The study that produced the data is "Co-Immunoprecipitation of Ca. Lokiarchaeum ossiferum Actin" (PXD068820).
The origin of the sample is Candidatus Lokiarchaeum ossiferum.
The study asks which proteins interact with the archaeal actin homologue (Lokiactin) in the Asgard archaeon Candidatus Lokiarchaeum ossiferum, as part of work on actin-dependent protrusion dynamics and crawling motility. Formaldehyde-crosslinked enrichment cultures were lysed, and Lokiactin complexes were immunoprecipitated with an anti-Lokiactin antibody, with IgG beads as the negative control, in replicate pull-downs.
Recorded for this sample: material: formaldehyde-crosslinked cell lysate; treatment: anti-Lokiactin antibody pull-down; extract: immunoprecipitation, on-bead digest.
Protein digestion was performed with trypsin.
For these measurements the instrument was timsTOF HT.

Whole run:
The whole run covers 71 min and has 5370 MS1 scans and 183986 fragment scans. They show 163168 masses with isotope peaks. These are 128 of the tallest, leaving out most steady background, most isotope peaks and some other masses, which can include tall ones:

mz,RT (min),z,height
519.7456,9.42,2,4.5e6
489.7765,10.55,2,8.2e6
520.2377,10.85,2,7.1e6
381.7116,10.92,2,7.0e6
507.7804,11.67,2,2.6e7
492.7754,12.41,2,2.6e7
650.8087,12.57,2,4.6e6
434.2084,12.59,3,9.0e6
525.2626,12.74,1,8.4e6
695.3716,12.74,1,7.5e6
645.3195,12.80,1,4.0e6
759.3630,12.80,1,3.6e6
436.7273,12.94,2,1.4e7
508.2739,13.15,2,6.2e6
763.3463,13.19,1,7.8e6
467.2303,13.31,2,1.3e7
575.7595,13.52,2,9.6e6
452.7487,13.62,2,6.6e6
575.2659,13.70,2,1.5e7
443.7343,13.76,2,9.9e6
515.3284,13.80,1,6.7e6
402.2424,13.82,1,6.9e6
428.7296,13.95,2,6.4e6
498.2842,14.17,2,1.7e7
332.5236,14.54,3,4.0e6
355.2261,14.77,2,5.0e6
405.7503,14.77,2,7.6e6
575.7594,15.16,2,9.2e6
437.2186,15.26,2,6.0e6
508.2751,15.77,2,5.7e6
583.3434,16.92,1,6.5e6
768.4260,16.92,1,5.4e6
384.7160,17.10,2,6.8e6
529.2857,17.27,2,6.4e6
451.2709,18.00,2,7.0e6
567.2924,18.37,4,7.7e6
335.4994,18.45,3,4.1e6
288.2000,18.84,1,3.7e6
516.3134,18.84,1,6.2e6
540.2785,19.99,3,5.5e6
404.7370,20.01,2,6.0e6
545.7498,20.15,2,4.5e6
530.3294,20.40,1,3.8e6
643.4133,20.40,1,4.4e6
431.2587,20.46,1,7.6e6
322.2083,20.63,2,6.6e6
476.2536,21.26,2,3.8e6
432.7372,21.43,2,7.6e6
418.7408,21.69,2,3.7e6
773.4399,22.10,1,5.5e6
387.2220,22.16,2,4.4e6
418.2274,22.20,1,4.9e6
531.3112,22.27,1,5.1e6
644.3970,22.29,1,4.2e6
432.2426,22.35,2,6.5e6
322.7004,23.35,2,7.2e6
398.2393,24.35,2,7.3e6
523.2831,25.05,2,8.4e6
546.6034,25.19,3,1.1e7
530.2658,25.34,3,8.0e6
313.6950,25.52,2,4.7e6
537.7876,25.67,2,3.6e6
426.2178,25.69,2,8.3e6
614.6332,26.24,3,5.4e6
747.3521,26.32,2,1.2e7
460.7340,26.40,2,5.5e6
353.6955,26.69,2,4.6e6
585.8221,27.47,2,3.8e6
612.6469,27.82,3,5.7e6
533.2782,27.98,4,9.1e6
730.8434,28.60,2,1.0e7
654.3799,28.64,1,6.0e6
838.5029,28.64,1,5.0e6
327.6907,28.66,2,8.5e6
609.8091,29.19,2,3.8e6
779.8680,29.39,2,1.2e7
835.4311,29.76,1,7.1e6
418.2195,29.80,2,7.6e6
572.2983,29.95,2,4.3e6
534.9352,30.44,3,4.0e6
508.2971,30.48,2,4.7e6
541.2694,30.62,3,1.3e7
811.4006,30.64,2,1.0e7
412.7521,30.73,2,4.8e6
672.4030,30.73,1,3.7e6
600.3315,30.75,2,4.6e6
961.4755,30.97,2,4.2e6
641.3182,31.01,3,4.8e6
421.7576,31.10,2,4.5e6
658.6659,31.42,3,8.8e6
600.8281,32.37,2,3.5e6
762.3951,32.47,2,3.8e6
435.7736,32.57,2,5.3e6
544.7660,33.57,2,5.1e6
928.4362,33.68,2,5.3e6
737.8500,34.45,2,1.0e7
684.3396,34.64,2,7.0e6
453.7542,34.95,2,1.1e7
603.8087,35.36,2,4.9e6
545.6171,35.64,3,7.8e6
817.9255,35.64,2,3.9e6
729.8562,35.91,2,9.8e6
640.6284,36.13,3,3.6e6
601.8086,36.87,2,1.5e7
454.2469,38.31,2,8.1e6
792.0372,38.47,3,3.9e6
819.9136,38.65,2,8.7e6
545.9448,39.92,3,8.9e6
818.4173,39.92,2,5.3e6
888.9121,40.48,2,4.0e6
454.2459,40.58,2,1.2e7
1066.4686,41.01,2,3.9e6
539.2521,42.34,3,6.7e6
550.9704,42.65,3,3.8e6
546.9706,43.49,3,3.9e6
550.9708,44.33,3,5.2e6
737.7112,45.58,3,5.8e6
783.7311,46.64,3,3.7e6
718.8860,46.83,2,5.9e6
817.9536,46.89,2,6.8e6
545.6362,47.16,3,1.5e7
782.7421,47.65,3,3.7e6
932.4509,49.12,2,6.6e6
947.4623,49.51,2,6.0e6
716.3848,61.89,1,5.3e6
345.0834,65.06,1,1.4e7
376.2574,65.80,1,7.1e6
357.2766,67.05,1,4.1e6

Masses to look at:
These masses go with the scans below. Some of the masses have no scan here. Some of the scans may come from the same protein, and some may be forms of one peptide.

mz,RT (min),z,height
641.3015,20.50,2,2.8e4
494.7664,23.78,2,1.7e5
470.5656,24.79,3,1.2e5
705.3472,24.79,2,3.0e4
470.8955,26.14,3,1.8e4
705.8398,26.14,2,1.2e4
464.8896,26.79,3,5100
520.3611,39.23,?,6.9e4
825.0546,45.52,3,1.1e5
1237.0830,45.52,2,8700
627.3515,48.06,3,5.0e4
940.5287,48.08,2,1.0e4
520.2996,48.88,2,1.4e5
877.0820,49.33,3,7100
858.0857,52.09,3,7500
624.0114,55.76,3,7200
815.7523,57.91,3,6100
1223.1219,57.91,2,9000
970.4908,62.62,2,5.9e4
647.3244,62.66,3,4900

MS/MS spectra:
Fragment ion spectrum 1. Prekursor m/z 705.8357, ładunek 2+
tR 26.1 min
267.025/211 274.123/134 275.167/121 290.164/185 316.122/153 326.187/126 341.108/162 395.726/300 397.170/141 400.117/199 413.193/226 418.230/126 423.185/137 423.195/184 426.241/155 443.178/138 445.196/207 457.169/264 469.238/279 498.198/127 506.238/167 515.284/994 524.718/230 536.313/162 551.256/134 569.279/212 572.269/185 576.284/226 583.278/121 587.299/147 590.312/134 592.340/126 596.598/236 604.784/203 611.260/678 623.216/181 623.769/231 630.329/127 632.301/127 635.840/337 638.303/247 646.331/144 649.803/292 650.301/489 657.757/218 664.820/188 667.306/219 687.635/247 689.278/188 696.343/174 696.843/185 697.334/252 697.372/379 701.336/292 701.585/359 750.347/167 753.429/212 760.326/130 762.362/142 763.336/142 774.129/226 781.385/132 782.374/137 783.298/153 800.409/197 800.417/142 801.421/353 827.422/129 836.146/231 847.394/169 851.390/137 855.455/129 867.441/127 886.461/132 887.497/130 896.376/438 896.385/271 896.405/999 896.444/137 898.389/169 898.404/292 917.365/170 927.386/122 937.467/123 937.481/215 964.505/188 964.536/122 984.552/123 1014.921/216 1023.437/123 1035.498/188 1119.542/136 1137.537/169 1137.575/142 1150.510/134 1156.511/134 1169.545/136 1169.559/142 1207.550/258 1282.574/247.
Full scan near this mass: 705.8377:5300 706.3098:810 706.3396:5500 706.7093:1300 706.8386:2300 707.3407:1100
Peak identities:
| m/z | ion |
|---|---|
| 418.23 | y4 |
| 515.28 | y5 |
| 800.42 | y8 |
| 937.47 | y9 |
| 469.24 | y9^2+ |
| 1137.54 | y11 |
| 569.28 | y11^2+ |
| 274.12 | b2 |
| 611.26 | b5 |
| 896.39 | b8 |
| 1207.55 | b11 |
| 1119.54 | y11-H2O |
| 623.77 | b12-H2O^2+ |
| 696.84 | prec-H2O^2+ |
| 697.33 | prec-NH3^2+ |
Interpretation: IC(cam)AEHGIDPVN(deam)GK (highly likely, 85%)
Protein: Tubulin-like protein CetZ (NEF87_000710, A0ABY6HLN7)

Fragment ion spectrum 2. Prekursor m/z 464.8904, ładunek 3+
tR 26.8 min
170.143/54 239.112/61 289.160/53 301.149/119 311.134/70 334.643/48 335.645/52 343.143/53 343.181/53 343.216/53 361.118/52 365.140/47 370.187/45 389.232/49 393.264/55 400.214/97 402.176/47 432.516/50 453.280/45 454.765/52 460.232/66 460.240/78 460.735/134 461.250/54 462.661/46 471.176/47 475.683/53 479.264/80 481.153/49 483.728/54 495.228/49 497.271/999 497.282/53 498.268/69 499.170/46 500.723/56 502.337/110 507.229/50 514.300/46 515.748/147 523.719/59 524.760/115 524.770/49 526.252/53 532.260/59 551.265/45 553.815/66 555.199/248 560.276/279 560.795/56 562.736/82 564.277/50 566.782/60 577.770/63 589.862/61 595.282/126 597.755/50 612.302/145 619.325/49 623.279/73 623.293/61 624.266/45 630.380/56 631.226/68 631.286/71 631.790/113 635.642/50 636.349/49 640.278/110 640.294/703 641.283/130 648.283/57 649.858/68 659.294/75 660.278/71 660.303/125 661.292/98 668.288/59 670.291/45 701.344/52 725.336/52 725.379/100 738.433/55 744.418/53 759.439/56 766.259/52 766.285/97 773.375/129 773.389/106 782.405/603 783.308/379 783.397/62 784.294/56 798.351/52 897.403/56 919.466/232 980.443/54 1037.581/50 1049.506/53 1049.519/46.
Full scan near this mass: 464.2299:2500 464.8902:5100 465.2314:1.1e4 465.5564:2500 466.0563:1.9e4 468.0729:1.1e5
Relative to scan 1, the neutral mass is about 18.01 Da lighter. Shifted by that mass, divided by the ion's charge: scan 1's y4 to 400.21, y5 to 497.27, y8 to 782.41, y9 to 919.47, y9^2+ to 460.23.
Peak identities:
| m/z | ion |
|---|---|
| 301.15 | y3 |
| 400.21 | y4 |
| 497.27 | y5 |
| 612.30 | y6 |
| 725.38 | y7 |
| 782.41 | y8 |
| 919.47 | y9 |
| 460.23 | y9^2+ |
| 524.76 | y10^2+ |
| 560.28 | y11^2+ |
| 640.29 | y12^2+ |
| 668.29 | b6 |
| 334.64 | b6^2+ |
| 595.28 | y6-NH3 |
| 515.75 | y10-H2O^2+ |
| 551.27 | y11-H2O^2+ |
| 631.29 | y12-H2O^2+ |
| 361.12 | int. C(cam)AE |
Interpretation: IC(cam)AEHGIDPVN(-nh3)GK (more likely than not, 70%)
Protein: Tubulin-like protein CetZ (NEF87_000710, A0ABY6HLN7), if the peptide is right

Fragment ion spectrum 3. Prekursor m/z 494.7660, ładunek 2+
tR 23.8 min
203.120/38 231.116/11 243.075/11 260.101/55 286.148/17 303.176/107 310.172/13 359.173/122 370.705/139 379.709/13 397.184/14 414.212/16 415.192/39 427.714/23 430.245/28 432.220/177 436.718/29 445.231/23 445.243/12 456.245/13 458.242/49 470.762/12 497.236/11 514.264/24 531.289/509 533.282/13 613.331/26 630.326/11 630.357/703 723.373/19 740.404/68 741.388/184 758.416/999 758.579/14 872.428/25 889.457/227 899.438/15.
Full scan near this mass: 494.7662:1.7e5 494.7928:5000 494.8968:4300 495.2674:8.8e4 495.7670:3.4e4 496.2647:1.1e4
Peak identities:
| m/z | ion |
|---|---|
| 303.18 | y2 |
| 432.22 | y3 |
| 531.29 | y4 |
| 630.36 | y5 |
| 758.42 | y6 |
| 379.71 | y6^2+ |
| 889.46 | y7 |
| 445.23 | y7^2+ |
| 231.12 | b2 |
| 359.17 | b3 |
| 458.24 | b4 |
| 286.15 | y2-NH3 |
| 414.21 | y3-H2O |
| 415.19 | y3-NH3 |
| 514.26 | y4-NH3 |
| 613.33 | y5-NH3 |
| 740.40 | y6-H2O |
| 741.39 | y6-NH3 |
| 370.71 | y6-H2O^2+ |
| 872.43 | y7-NH3 |
| 436.72 | y7-NH3^2+ |
| 203.12 | a2 |
| 430.25 | a4 |
| 456.25 | int. QVVE |
Interpretation: VMQVVEQR (almost certain, 99%)
Protein: Tubulin-like protein CetZ (NEF87_000710, A0ABY6HLN7)

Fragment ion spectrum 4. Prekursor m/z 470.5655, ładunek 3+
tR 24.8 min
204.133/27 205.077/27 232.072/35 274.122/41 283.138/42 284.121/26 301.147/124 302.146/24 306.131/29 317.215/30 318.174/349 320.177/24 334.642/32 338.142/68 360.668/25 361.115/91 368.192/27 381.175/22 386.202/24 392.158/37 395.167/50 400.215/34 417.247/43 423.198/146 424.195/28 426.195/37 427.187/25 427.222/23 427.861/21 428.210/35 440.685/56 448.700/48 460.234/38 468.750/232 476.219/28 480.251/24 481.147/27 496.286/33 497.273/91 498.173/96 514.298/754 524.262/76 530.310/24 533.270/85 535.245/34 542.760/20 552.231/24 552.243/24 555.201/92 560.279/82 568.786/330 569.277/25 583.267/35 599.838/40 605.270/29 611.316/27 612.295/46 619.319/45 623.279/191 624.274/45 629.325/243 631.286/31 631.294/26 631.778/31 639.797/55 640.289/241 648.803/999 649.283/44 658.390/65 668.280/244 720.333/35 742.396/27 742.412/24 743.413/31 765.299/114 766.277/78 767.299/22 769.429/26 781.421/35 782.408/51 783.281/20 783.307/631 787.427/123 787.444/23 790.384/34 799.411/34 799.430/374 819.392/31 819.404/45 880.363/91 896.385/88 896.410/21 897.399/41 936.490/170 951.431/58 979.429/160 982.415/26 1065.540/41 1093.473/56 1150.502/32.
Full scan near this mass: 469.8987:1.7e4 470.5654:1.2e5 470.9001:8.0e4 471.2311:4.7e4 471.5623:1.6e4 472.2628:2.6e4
Against scan 1, this peptide measures about 0.98 Da lighter. Shared peaks include scan 1's b2 and b8. Shifted by that mass, divided by the ion's charge: scan 1's y4 to 417.25, y5 to 514.30, y8 to 799.43, y9 to 936.49, y9^2+ to 468.75.
Peak identities:
| m/z | ion |
|---|---|
| 204.13 | y2 |
| 318.17 | y3 |
| 417.25 | y4 |
| 514.30 | y5 |
| 629.33 | y6 |
| 742.41 | y7 |
| 799.43 | y8 |
| 400.22 | y8^2+ |
| 936.49 | y9 |
| 468.75 | y9^2+ |
| 1065.54 | y10 |
| 533.27 | y10^2+ |
| 568.79 | y11^2+ |
| 648.80 | y12^2+ |
| 274.12 | b2 |
| 306.13 | b5^2+ |
| 668.28 | b6 |
| 334.64 | b6^2+ |
| 896.39 | b8 |
| 448.70 | b8^2+ |
| 301.15 | y3-NH3 |
| 497.27 | y5-NH3 |
| 611.32 | y6-H2O |
| 612.30 | y6-NH3 |
| 781.42 | y8-H2O |
| 782.41 | y8-NH3 |
| 460.23 | y9-NH3^2+ |
| 524.26 | y10-H2O^2+ |
| 560.28 | y11-NH3^2+ |
| 639.80 | y12-H2O^2+ |
| 640.29 | y12-NH3^2+ |
| 623.28 | b12-H2O^2+ |
| 361.12 | int. C(cam)AE |
| 368.19 | int. PVNG |
| 395.17 | int. AEHG |
| 423.20 | int. HGID |
| 426.20 | int. DPVN |
| 498.17 | int. C(cam)AEH |
Interpretation: IC(cam)AEHGIDPVNGK (almost certain, 99%)
Protein: Tubulin-like protein CetZ (NEF87_000710, A0ABY6HLN7)

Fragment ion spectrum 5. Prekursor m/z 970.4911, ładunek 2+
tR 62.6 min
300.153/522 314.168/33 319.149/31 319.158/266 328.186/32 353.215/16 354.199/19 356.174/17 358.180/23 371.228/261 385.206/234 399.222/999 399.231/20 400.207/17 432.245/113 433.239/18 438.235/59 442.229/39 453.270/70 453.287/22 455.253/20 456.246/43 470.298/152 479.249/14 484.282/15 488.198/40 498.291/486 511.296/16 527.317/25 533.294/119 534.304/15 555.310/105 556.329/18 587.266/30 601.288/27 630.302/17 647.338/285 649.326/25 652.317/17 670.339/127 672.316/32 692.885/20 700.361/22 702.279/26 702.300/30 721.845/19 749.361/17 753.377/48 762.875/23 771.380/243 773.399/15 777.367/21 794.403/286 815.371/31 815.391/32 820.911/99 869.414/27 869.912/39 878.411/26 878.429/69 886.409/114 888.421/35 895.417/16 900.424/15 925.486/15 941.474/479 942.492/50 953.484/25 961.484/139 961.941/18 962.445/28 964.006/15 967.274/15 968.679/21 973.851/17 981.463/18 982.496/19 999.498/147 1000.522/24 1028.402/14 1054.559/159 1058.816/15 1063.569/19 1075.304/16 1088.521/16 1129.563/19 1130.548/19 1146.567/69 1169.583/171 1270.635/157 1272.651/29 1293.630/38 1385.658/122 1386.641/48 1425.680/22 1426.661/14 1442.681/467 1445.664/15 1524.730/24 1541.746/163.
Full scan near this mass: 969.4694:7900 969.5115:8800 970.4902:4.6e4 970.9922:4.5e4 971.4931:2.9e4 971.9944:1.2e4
Peak identities:
| m/z | ion |
|---|---|
| 319.16 | y3 |
| 432.25 | y4 |
| 533.29 | y5 |
| 647.34 | y6 |
| 794.40 | y7 |
| 941.47 | y8 |
| 1054.56 | y9 |
| 1169.58 | y10 |
| 1270.64 | y11 |
| 1385.66 | y12 |
| 1442.68 | y13 |
| 721.85 | y13^2+ |
| 1541.75 | y14 |
| 820.91 | y15^2+ |
| 878.43 | y16^2+ |
| 300.15 | b3 |
| 399.22 | b4 |
| 498.29 | b5 |
| 555.31 | b6 |
| 670.34 | b7 |
| 771.38 | b8 |
| 886.41 | b9 |
| 999.50 | b10 |
| 1146.57 | b11 |
| 1293.63 | b12 |
| 630.30 | y6-NH3 |
| 777.37 | y7-NH3 |
| 1524.73 | y14-NH3 |
| 762.88 | y14-NH3^2+ |
| 869.41 | y16-H2O^2+ |
| 869.91 | y16-NH3^2+ |
| 652.32 | b7-H2O |
| 753.38 | b8-H2O |
| 371.23 | a4 |
| 470.30 | a5 |
| 527.32 | a6 |
| 961.48 | prec-H2O^2+ |
| 314.17 | int. DVV |
| 328.19 | int. IDV |
Interpretation: AIDVVGDTDIFFNTIGDK (almost certain, 99%)
Protein: Tubulin-like protein CetZ (NEF87_000710, A0ABY6HLN7)

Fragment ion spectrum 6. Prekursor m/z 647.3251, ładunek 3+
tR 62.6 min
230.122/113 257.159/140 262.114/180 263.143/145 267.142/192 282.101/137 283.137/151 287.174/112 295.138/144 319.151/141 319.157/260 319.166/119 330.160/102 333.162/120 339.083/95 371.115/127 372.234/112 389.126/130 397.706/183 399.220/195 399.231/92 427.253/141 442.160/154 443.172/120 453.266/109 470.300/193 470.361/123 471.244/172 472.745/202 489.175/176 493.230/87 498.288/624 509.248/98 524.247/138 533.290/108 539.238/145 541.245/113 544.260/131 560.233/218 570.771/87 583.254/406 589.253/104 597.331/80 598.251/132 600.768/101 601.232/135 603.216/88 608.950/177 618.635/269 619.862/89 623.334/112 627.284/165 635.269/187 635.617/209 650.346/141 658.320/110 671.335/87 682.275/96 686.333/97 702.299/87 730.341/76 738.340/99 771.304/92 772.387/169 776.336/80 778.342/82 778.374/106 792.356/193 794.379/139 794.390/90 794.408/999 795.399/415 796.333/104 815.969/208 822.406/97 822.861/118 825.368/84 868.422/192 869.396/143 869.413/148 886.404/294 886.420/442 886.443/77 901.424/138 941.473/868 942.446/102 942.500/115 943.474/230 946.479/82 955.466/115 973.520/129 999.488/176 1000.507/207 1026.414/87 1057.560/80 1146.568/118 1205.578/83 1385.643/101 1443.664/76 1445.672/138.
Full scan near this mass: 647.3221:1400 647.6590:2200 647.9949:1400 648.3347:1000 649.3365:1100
The same neutral mass as scan 5, at another charge and at about the same time. Recurring here: that scan's b9, b10, b11, y3, y5, y7, y8 and y12.
Peak identities:
| m/z | ion |
|---|---|
| 319.16 | y3 |
| 533.29 | y5 |
| 794.41 | y7 |
| 397.71 | y7^2+ |
| 941.47 | y8 |
| 471.24 | y8^2+ |
| 1385.64 | y12 |
| 399.22 | b4 |
| 498.29 | b5 |
| 886.42 | b9 |
| 999.49 | b10 |
| 1146.57 | b11 |
| 869.41 | y16-H2O^2+ |
| 389.13 | int. GDTD |
| 427.25 | int. IDVV |
Interpretation: AIDVVGDTDIFFNTIGDK (highly likely, 90%)
Protein: Tubulin-like protein CetZ (NEF87_000710, A0ABY6HLN7)

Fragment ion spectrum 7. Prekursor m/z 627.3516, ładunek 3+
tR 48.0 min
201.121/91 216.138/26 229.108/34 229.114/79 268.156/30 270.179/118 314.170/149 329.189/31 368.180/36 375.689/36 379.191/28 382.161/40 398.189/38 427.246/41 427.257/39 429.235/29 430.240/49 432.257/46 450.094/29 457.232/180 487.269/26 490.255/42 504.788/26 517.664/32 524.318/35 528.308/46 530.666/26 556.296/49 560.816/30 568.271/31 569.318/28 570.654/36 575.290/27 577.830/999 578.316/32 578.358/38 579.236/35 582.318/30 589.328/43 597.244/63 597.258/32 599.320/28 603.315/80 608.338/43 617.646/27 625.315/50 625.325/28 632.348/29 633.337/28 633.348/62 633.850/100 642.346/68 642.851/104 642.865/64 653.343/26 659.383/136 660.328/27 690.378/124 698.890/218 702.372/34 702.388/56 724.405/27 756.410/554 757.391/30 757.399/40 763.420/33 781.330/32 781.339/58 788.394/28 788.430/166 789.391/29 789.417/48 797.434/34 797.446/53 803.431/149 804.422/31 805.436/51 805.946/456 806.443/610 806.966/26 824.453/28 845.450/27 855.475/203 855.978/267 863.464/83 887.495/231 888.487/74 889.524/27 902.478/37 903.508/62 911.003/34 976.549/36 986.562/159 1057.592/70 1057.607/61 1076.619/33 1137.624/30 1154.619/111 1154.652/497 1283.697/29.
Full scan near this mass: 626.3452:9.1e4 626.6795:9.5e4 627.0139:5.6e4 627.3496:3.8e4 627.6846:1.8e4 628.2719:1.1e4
Peak identities:
| m/z | ion |
|---|---|
| 432.26 | y3 |
| 659.38 | y5 |
| 788.43 | y6 |
| 887.50 | y7 |
| 986.56 | y8 |
| 1057.61 | y9 |
| 1154.65 | y10 |
| 577.83 | y10^2+ |
| 1283.70 | y11 |
| 642.35 | y11^2+ |
| 698.89 | y12^2+ |
| 756.41 | y13^2+ |
| 805.95 | y14^2+ |
| 855.48 | y15^2+ |
| 570.65 | y15^3+ |
| 270.18 | b3 |
| 1137.62 | y10-NH3 |
| 569.32 | y10-NH3^2+ |
| 633.35 | y11-H2O^2+ |
| 690.38 | y12-NH3^2+ |
| 797.43 | y14-NH3^2+ |
| 314.17 | int. VVD |
| 427.26 | int. VVDL |
| 457.23 | int. VDLE |
| 642.85 | y11^2+ isotope |
| 806.44 | y14^2+ isotope |
| 855.98 | y15^2+ isotope |
Interpretation: AVVVDLEPAVVENIREK (almost certain, 99%)
Protein: Tubulin-like protein CetZ (NEF87_000710, A0ABY6HLN7)

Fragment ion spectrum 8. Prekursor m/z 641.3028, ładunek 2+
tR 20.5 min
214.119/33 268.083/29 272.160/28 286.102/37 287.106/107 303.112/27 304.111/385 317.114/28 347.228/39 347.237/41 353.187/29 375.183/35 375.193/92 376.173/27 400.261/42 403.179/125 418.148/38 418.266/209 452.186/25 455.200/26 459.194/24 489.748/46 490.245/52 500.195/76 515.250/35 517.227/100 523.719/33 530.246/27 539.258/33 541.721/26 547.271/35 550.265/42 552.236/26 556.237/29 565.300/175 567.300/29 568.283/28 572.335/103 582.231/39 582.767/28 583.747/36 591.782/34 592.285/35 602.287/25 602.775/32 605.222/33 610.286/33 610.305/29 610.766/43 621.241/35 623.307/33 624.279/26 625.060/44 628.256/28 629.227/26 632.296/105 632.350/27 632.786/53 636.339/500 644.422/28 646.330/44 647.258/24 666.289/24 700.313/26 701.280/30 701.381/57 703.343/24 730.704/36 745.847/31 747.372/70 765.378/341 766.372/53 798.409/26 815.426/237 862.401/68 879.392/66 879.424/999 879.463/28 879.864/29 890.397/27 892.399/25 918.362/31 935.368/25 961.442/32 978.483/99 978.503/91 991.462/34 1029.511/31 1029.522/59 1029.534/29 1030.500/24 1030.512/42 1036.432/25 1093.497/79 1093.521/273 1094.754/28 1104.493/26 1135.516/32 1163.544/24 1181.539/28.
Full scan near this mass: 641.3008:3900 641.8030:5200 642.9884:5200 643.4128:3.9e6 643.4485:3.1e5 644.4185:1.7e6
Peak identities:
| m/z | ion |
|---|---|
| 347.23 | y3 |
| 418.27 | y4 |
| 565.30 | y5 |
| 636.34 | y6 |
| 765.38 | y7 |
| 879.42 | y8 |
| 978.48 | y9 |
| 489.75 | y9^2+ |
| 1093.52 | y10 |
| 547.27 | y10^2+ |
| 304.11 | b3 |
| 403.18 | b4 |
| 517.23 | b5 |
| 935.37 | b9 |
| 1036.43 | b10 |
| 1135.52 | b11 |
| 400.26 | y4-H2O |
| 701.38 | y7-CH4SO |
| 747.37 | y7-H2O |
| 815.43 | y8-CH4SO |
| 862.40 | y8-NH3 |
| 1029.52 | y10-CH4SO |
| 1163.54 | y11-NH3 |
| 286.10 | b3-H2O |
| 500.20 | b5-NH3 |
| 628.26 | b6-H2O |
| 918.36 | b9-NH3 |
| 632.30 | prec-H2O^2+ |
| 632.79 | prec-NH3^2+ |
| 214.12 | int. VN |
| 272.16 | int. ATV |
| 490.25 | y9^2+ isotope |
Interpretation: TSDVNEAM(ox)ATVK (almost certain, 99%)
Protein: Tubulin-like protein CetZ (NEF87_000710, A0ABY6HLN7)

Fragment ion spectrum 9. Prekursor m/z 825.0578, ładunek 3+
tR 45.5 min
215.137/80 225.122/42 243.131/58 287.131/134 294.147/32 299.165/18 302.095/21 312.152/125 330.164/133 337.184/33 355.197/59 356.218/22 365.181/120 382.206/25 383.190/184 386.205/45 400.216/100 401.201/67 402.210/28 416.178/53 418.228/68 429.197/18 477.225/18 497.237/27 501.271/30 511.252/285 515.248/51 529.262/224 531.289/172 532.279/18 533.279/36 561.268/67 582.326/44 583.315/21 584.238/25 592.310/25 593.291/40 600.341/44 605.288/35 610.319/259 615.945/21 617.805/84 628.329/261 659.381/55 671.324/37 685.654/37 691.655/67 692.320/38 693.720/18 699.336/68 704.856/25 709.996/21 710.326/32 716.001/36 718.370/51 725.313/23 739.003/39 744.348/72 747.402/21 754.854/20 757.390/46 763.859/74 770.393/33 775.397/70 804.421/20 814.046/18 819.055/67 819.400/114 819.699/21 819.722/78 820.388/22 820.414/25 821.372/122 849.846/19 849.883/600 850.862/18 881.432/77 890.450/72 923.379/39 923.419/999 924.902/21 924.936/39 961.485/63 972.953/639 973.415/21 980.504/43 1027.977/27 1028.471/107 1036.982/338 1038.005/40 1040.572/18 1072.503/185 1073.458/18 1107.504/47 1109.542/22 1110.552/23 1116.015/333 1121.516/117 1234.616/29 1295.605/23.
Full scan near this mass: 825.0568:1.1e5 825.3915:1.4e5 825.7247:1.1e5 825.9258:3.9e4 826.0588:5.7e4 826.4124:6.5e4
Peak identities:
| m/z | ion |
|---|---|
| 531.29 | y5 |
| 659.38 | y6 |
| 890.45 | y8 |
| 961.49 | y9 |
| 1121.52 | y10 |
| 561.27 | y10^2+ |
| 1234.62 | y11 |
| 617.81 | y11^2+ |
| 699.34 | y12^2+ |
| 763.86 | y13^2+ |
| 821.37 | y14^2+ |
| 849.88 | y15^2+ |
| 923.42 | y16^2+ |
| 972.95 | y17^2+ |
| 1036.98 | y18^2+ |
| 1072.50 | y19^2+ |
| 1116.02 | y20^2+ |
| 744.35 | y20^3+ |
| 243.13 | b2 |
| 330.16 | b3 |
| 401.20 | b4 |
| 529.26 | b5 |
| 628.33 | b6 |
| 775.40 | b7 |
| 754.85 | y13-H2O^2+ |
| 1027.98 | y18-H2O^2+ |
| 1028.47 | y18-NH3^2+ |
| 1107.50 | y20-NH3^2+ |
| 225.12 | b2-H2O |
| 312.15 | b3-H2O |
| 383.19 | b4-H2O |
| 511.25 | b5-H2O |
| 610.32 | b6-H2O |
| 757.39 | b7-H2O |
| 215.14 | a2 |
| 747.40 | a7 |
| 819.06 | prec-H2O^3+ |
| 386.21 | int. SAQV |
| 400.22 | int. LSAQ |
Interpretation: ELSAQVFGDEYIC(cam)AAC(cam)KPTTGR (almost certain, 99%)
Protein: Tubulin-like protein CetZ (NEF87_000710, A0ABY6HLN7)

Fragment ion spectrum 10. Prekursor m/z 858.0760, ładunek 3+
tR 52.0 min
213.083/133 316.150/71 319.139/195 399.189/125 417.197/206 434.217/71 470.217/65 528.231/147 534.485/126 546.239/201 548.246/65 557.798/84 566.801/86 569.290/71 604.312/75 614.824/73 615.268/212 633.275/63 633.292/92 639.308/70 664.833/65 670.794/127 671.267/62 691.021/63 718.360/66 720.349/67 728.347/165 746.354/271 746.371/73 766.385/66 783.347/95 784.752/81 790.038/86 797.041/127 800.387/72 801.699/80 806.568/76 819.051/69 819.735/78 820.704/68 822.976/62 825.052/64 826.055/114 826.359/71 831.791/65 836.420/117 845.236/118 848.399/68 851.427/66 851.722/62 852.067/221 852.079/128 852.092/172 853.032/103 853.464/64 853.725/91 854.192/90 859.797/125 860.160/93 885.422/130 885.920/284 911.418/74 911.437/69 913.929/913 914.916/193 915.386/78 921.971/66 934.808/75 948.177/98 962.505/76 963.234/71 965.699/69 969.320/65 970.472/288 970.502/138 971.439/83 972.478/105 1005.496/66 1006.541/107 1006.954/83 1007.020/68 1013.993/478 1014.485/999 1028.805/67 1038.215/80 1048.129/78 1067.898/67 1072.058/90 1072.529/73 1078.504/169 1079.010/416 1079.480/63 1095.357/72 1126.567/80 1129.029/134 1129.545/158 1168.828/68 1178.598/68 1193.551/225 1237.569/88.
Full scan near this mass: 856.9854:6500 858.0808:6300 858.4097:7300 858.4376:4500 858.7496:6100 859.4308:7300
Peak identities:
| m/z | ion |
|---|---|
| 639.31 | y7 |
| 399.19 | y9^2+ |
| 911.42 | y11 |
| 885.42 | y19^2+ |
| 913.93 | y20^2+ |
| 970.47 | y21^2+ |
| 1013.99 | y22^2+ |
| 1078.50 | y23^2+ |
| 1129.03 | y24^2+ |
| 1193.55 | y25^2+ |
| 316.15 | b3 |
| 417.20 | b4 |
| 546.24 | b5 |
| 633.28 | b6 |
| 746.35 | b7 |
| 848.40 | y18-NH3^2+ |
| 528.23 | b5-H2O |
| 728.35 | b7-H2O |
| 718.36 | a7 |
| 852.07 | prec-H2O^3+ |
| 1079.01 | y23^2+ isotope |
Interpretation: VSETESIGGFILTHSCGGGTGSGFGSK (highly likely, 90%)
Protein: Tubulin-like protein CetZ (NEF87_000710, A0ABY6HLN7)

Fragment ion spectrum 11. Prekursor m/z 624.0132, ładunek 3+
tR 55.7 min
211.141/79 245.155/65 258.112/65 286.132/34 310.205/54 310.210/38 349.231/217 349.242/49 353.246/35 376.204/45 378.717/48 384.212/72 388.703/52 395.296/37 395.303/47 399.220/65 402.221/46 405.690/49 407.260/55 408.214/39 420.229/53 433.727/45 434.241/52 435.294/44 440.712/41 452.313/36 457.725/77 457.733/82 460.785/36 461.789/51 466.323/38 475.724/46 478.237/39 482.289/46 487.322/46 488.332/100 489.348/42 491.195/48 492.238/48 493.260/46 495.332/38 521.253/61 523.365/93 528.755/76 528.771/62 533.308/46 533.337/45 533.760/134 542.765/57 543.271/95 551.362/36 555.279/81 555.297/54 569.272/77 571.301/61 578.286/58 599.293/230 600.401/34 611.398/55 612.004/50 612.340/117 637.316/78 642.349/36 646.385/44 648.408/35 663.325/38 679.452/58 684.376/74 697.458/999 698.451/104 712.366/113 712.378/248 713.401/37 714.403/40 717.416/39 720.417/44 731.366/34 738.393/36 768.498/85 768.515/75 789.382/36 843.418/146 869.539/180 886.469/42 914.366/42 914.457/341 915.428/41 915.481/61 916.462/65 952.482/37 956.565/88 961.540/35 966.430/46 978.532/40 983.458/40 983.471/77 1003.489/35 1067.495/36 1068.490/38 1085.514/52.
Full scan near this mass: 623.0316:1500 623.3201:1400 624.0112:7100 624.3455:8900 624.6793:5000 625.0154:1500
Peak identities:
| m/z | ion |
|---|---|
| 487.32 | y5 |
| 600.40 | y6 |
| 697.46 | y7 |
| 349.23 | y7^2+ |
| 768.50 | y8 |
| 869.54 | y9 |
| 956.57 | y10 |
| 599.29 | b5 |
| 712.38 | b6 |
| 843.42 | b7 |
| 914.46 | b8 |
| 457.73 | b8^2+ |
| 983.47 | b9-H2O |
| 492.24 | b9-H2O^2+ |
| 1085.51 | b10-NH3 |
| 542.77 | b10-H2O^2+ |
| 578.29 | b11-H2O^2+ |
| 571.30 | a5 |
| 310.21 | int. PLV |
Interpretation: SNLHFLMASTAPLVLAGK (almost certain, 99%)
Protein: Tubulin-like protein CetZ (NEF87_000710, A0ABY6HLN7)

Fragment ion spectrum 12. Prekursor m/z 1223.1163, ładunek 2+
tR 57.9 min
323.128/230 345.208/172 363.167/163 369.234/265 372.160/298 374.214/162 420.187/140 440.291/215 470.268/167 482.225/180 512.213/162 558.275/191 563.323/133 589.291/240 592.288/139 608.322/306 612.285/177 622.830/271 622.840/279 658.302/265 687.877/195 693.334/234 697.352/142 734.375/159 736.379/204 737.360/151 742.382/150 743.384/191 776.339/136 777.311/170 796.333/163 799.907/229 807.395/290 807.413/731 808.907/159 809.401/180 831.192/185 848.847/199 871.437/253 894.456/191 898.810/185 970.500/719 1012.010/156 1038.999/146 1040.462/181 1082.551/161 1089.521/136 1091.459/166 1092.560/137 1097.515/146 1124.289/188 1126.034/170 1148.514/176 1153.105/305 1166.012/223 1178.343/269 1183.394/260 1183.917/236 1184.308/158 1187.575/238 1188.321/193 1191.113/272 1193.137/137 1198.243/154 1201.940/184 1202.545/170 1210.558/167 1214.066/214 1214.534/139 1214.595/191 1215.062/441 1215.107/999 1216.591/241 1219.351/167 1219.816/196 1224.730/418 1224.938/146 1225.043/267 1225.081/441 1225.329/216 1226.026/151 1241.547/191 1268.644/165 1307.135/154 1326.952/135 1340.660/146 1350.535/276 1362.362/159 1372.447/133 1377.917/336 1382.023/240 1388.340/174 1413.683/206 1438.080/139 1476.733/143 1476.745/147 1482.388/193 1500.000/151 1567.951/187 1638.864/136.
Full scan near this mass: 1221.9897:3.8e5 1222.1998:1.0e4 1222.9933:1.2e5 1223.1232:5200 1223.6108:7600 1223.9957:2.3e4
Peak identities:
| m/z | ion |
|---|---|
| 608.32 | y4 |
| 736.38 | y6 |
| 807.41 | y7 |
| 470.27 | b5 |
| 743.38 | b7 |
| 871.44 | b8 |
| 970.50 | b9 |
| 612.29 | b6-H2O |
| 1214.60 | prec-NH3^2+ |
Interpretation: AGEIVC(cam)IQVGQAGNQIAGAFWQK (highly likely, 90%)
Protein: Tubulin-like protein CetZ (NEF87_000710, A0ABY6HLN7)

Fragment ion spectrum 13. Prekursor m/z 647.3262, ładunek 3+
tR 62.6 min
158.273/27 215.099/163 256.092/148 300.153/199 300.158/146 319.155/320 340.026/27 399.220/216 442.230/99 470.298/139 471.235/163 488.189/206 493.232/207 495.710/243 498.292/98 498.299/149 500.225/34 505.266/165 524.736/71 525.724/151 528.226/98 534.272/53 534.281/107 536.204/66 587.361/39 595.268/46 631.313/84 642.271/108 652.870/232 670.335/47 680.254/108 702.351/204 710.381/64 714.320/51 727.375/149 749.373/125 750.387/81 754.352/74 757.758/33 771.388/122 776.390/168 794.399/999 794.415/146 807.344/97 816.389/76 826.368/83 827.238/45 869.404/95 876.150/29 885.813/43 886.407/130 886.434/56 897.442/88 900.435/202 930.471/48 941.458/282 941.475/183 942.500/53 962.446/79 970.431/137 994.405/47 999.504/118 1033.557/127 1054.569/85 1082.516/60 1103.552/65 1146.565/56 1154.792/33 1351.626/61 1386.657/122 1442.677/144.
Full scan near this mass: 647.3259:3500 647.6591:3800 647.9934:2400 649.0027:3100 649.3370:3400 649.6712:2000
The same precursor as scan 6 and at about the same time. Recurring here: scan 6's b4, b5, b9, b10, b11, y7, y8 and y8^2+.
Peak identities:
| m/z | ion |
|---|---|
| 794.40 | y7 |
| 941.48 | y8 |
| 471.24 | y8^2+ |
| 1054.57 | y9 |
| 1442.68 | y13 |
| 300.16 | b3 |
| 399.22 | b4 |
| 498.29 | b5 |
| 670.34 | b7 |
| 771.39 | b8 |
| 886.41 | b9 |
| 999.50 | b10 |
| 1146.57 | b11 |
| 776.39 | y7-H2O |
| 869.40 | y16-H2O^2+ |
| 470.30 | a5 |
Interpretation: AIDVVGDTDIFFNTIGDK (highly likely, 90%)
Protein: Tubulin-like protein CetZ (NEF87_000710, A0ABY6HLN7)

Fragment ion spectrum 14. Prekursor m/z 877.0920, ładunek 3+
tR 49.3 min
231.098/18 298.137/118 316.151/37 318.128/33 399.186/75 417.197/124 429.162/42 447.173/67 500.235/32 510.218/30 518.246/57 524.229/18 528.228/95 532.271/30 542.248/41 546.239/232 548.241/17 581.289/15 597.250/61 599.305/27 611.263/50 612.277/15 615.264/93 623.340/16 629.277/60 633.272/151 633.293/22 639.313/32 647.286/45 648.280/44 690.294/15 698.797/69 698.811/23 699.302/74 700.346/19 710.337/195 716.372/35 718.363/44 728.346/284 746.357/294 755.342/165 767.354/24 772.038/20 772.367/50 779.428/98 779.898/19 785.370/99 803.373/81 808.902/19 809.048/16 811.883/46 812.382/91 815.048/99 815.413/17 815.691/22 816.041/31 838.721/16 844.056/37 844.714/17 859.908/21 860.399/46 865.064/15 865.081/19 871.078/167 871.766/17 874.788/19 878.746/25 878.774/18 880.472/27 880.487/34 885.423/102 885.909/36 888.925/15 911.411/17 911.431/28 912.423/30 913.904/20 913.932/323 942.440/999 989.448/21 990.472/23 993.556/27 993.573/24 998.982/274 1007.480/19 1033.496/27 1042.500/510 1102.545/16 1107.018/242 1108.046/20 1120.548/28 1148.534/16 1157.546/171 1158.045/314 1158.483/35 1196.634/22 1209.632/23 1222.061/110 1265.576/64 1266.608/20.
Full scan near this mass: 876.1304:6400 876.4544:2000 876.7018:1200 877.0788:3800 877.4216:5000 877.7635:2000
Compared with scan 10, the neutral mass is about 57.05 Da heavier. The peaks in common include scan 10's b3, b4, b5, b6, b7, y7, y9^2+ and y11. Moved by the same mass, divided by the ion's charge: scan 10's y19^2+ to 913.93, y20^2+ to 942.44, y21^2+ to 998.98, y22^2+ to 1042.50, y23^2+ to 1107.02.
Peak identities:
| m/z | ion |
|---|---|
| 639.31 | y7 |
| 399.19 | y9^2+ |
| 911.43 | y11 |
| 1158.48 | y13 |
| 648.28 | y14^2+ |
| 698.80 | y15^2+ |
| 755.34 | y16^2+ |
| 811.88 | y17^2+ |
| 885.42 | y18^2+ |
| 913.93 | y19^2+ |
| 942.44 | y20^2+ |
| 998.98 | y21^2+ |
| 1042.50 | y22^2+ |
| 1107.02 | y23^2+ |
| 1157.55 | y24^2+ |
| 1222.06 | y25^2+ |
| 815.05 | y25^3+ |
| 1265.58 | y26^2+ |
| 844.06 | y26^3+ |
| 316.15 | b3 |
| 417.20 | b4 |
| 546.24 | b5 |
| 633.27 | b6 |
| 746.36 | b7 |
| 803.37 | b8 |
| 860.40 | b9 |
| 1007.48 | b10 |
| 1120.55 | b11 |
| 779.90 | b15^2+ |
| 859.91 | b16^2+ |
| 690.29 | y15-NH3^2+ |
| 990.47 | y21-NH3^2+ |
| 1033.50 | y22-H2O^2+ |
| 1148.53 | y24-H2O^2+ |
| 298.14 | b3-H2O |
| 528.23 | b5-H2O |
| 615.26 | b6-H2O |
| 728.35 | b7-H2O |
| 785.37 | b8-H2O |
| 989.45 | b10-H2O |
| 1102.55 | b11-H2O |
| 518.25 | a5 |
| 718.36 | a7 |
| 871.08 | prec-H2O^3+ |
| 231.10 | int. ET |
| 318.13 | int. SET |
| 447.17 | int. SETE |
| 699.30 | y15^2+ isotope |
| 1158.05 | y24^2+ isotope |
Interpretation: VSETESIGGFILTHSC(cam)GGGTGSGFGSK (highly likely, 90%)
Protein: Tubulin-like protein CetZ (NEF87_000710, A0ABY6HLN7)

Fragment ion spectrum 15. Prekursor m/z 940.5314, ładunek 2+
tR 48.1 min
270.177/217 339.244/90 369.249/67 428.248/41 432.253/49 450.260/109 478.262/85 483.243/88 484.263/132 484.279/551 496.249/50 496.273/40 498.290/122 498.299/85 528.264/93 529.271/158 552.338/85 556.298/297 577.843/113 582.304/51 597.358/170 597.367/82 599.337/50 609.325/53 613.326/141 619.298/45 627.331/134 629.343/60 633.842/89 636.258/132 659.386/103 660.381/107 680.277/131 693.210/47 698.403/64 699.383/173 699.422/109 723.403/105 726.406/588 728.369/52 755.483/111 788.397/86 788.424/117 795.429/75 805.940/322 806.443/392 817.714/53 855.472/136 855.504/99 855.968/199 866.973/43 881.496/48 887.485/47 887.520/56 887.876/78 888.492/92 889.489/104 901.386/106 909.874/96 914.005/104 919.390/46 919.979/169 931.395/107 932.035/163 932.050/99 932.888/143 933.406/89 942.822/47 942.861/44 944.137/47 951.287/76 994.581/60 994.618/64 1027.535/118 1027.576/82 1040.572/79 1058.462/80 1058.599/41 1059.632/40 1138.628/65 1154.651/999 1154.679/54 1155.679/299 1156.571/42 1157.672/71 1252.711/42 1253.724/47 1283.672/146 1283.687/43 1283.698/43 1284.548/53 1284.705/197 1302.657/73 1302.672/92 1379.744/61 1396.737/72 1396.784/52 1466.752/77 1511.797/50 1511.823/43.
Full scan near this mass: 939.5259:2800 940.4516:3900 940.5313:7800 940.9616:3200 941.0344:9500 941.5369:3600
The same neutral mass as scan 7, at another charge and at about the same time. The peaks in common include scan 7's y3, y5, y6, y7, y10, y11, y14^2+ and y15^2+.
Peak identities:
| m/z | ion |
|---|---|
| 432.25 | y3 |
| 659.39 | y5 |
| 788.42 | y6 |
| 887.49 | y7 |
| 1154.65 | y10 |
| 1283.70 | y11 |
| 1396.78 | y12 |
| 1511.80 | y13 |
| 805.94 | y14^2+ |
| 855.47 | y15^2+ |
| 270.18 | b3 |
| 369.25 | b4 |
| 484.28 | b5 |
| 597.36 | b6 |
| 726.41 | b7 |
| 1040.57 | y9-NH3 |
| 633.84 | y11-NH3^2+ |
| 1379.74 | y12-NH3 |
| 698.40 | a7 |
| 496.27 | int. PAVVE |
| 806.44 | y14^2+ isotope |
| 855.97 | y15^2+ isotope |
Interpretation: AVVVDLEPAVVENIREK (almost certain, 99%)
Protein: Tubulin-like protein CetZ (NEF87_000710, A0ABY6HLN7)

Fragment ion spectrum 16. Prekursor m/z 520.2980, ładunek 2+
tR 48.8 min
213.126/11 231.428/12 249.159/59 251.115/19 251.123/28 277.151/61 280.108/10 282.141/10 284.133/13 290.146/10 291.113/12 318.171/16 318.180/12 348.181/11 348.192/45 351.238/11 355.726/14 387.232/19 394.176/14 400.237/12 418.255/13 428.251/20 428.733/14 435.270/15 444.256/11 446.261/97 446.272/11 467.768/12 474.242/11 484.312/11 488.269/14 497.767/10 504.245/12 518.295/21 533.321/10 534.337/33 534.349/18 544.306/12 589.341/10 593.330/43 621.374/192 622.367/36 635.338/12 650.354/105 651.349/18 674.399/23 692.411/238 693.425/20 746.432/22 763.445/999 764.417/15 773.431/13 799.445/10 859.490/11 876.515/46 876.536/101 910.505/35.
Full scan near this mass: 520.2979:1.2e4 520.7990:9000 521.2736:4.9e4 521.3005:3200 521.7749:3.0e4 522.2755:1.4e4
Peak identities:
| m/z | ion |
|---|---|
| 435.27 | y3 |
| 534.34 | y4 |
| 621.37 | y5 |
| 692.41 | y6 |
| 763.45 | y7 |
| 876.54 | y8 |
| 277.15 | b2 |
| 348.19 | b3 |
| 674.40 | y6-H2O |
| 746.43 | y7-NH3 |
| 859.49 | y8-NH3 |
| 249.16 | a2 |
Interpretation: YLAASVLFR (almost certain, 99%)
Protein: Tubulin-like protein CetZ (NEF87_000710, A0ABY6HLN7)

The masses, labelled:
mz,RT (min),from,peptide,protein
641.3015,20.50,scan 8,TSDVNEAM(ox)ATVK,Tubulin-like protein CetZ (A0ABY6HLN7)
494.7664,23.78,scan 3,VMQVVEQR,Tubulin-like protein CetZ (A0ABY6HLN7)
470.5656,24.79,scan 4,IC(cam)AEHGIDPVNGK,Tubulin-like protein CetZ (A0ABY6HLN7)
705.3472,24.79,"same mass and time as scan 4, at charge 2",IC(cam)AEHGIDPVNGK,Tubulin-like protein CetZ (A0ABY6HLN7)
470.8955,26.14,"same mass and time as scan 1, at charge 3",IC(cam)AEHGIDPVN(deam)GK,Tubulin-like protein CetZ (A0ABY6HLN7)
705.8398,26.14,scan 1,IC(cam)AEHGIDPVN(deam)GK,Tubulin-like protein CetZ (A0ABY6HLN7)
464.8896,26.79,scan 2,IC(cam)AEHGIDPVN(-nh3)GK (uncertain),"Tubulin-like protein CetZ (A0ABY6HLN7), if the peptide is right"
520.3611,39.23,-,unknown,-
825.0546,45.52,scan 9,ELSAQVFGDEYIC(cam)AAC(cam)KPTTGR,Tubulin-like protein CetZ (A0ABY6HLN7)
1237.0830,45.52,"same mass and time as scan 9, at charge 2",ELSAQVFGDEYIC(cam)AAC(cam)KPTTGR,Tubulin-like protein CetZ (A0ABY6HLN7)
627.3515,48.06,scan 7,AVVVDLEPAVVENIREK,Tubulin-like protein CetZ (A0ABY6HLN7)
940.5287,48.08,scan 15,AVVVDLEPAVVENIREK,Tubulin-like protein CetZ (A0ABY6HLN7)
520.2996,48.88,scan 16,YLAASVLFR,Tubulin-like protein CetZ (A0ABY6HLN7)
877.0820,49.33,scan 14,VSETESIGGFILTHSC(cam)GGGTGSGFGSK,Tubulin-like protein CetZ (A0ABY6HLN7)
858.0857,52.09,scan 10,VSETESIGGFILTHSCGGGTGSGFGSK,Tubulin-like protein CetZ (A0ABY6HLN7)
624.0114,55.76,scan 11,SNLHFLMASTAPLVLAGK,Tubulin-like protein CetZ (A0ABY6HLN7)
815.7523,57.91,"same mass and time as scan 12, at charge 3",AGEIVC(cam)IQVGQAGNQIAGAFWQK,Tubulin-like protein CetZ (A0ABY6HLN7)
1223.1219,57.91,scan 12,AGEIVC(cam)IQVGQAGNQIAGAFWQK,Tubulin-like protein CetZ (A0ABY6HLN7)
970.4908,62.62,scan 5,AIDVVGDTDIFFNTIGDK,Tubulin-like protein CetZ (A0ABY6HLN7)
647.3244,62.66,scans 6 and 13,AIDVVGDTDIFFNTIGDK,Tubulin-like protein CetZ (A0ABY6HLN7)

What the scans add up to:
- Scans 1, 3, 4, 5, 6, 7, 8, 9, 10, 11, 12, 13, 14, 15 and 16: 10 peptides of Tubulin-like protein CetZ (NEF87_000710, A0ABY6HLN7). These scans cover residues 2-55, 60-76, 112-146, 257-274, 284-314 and 319-330 of its 423 residues. Scan 2 may belong here too.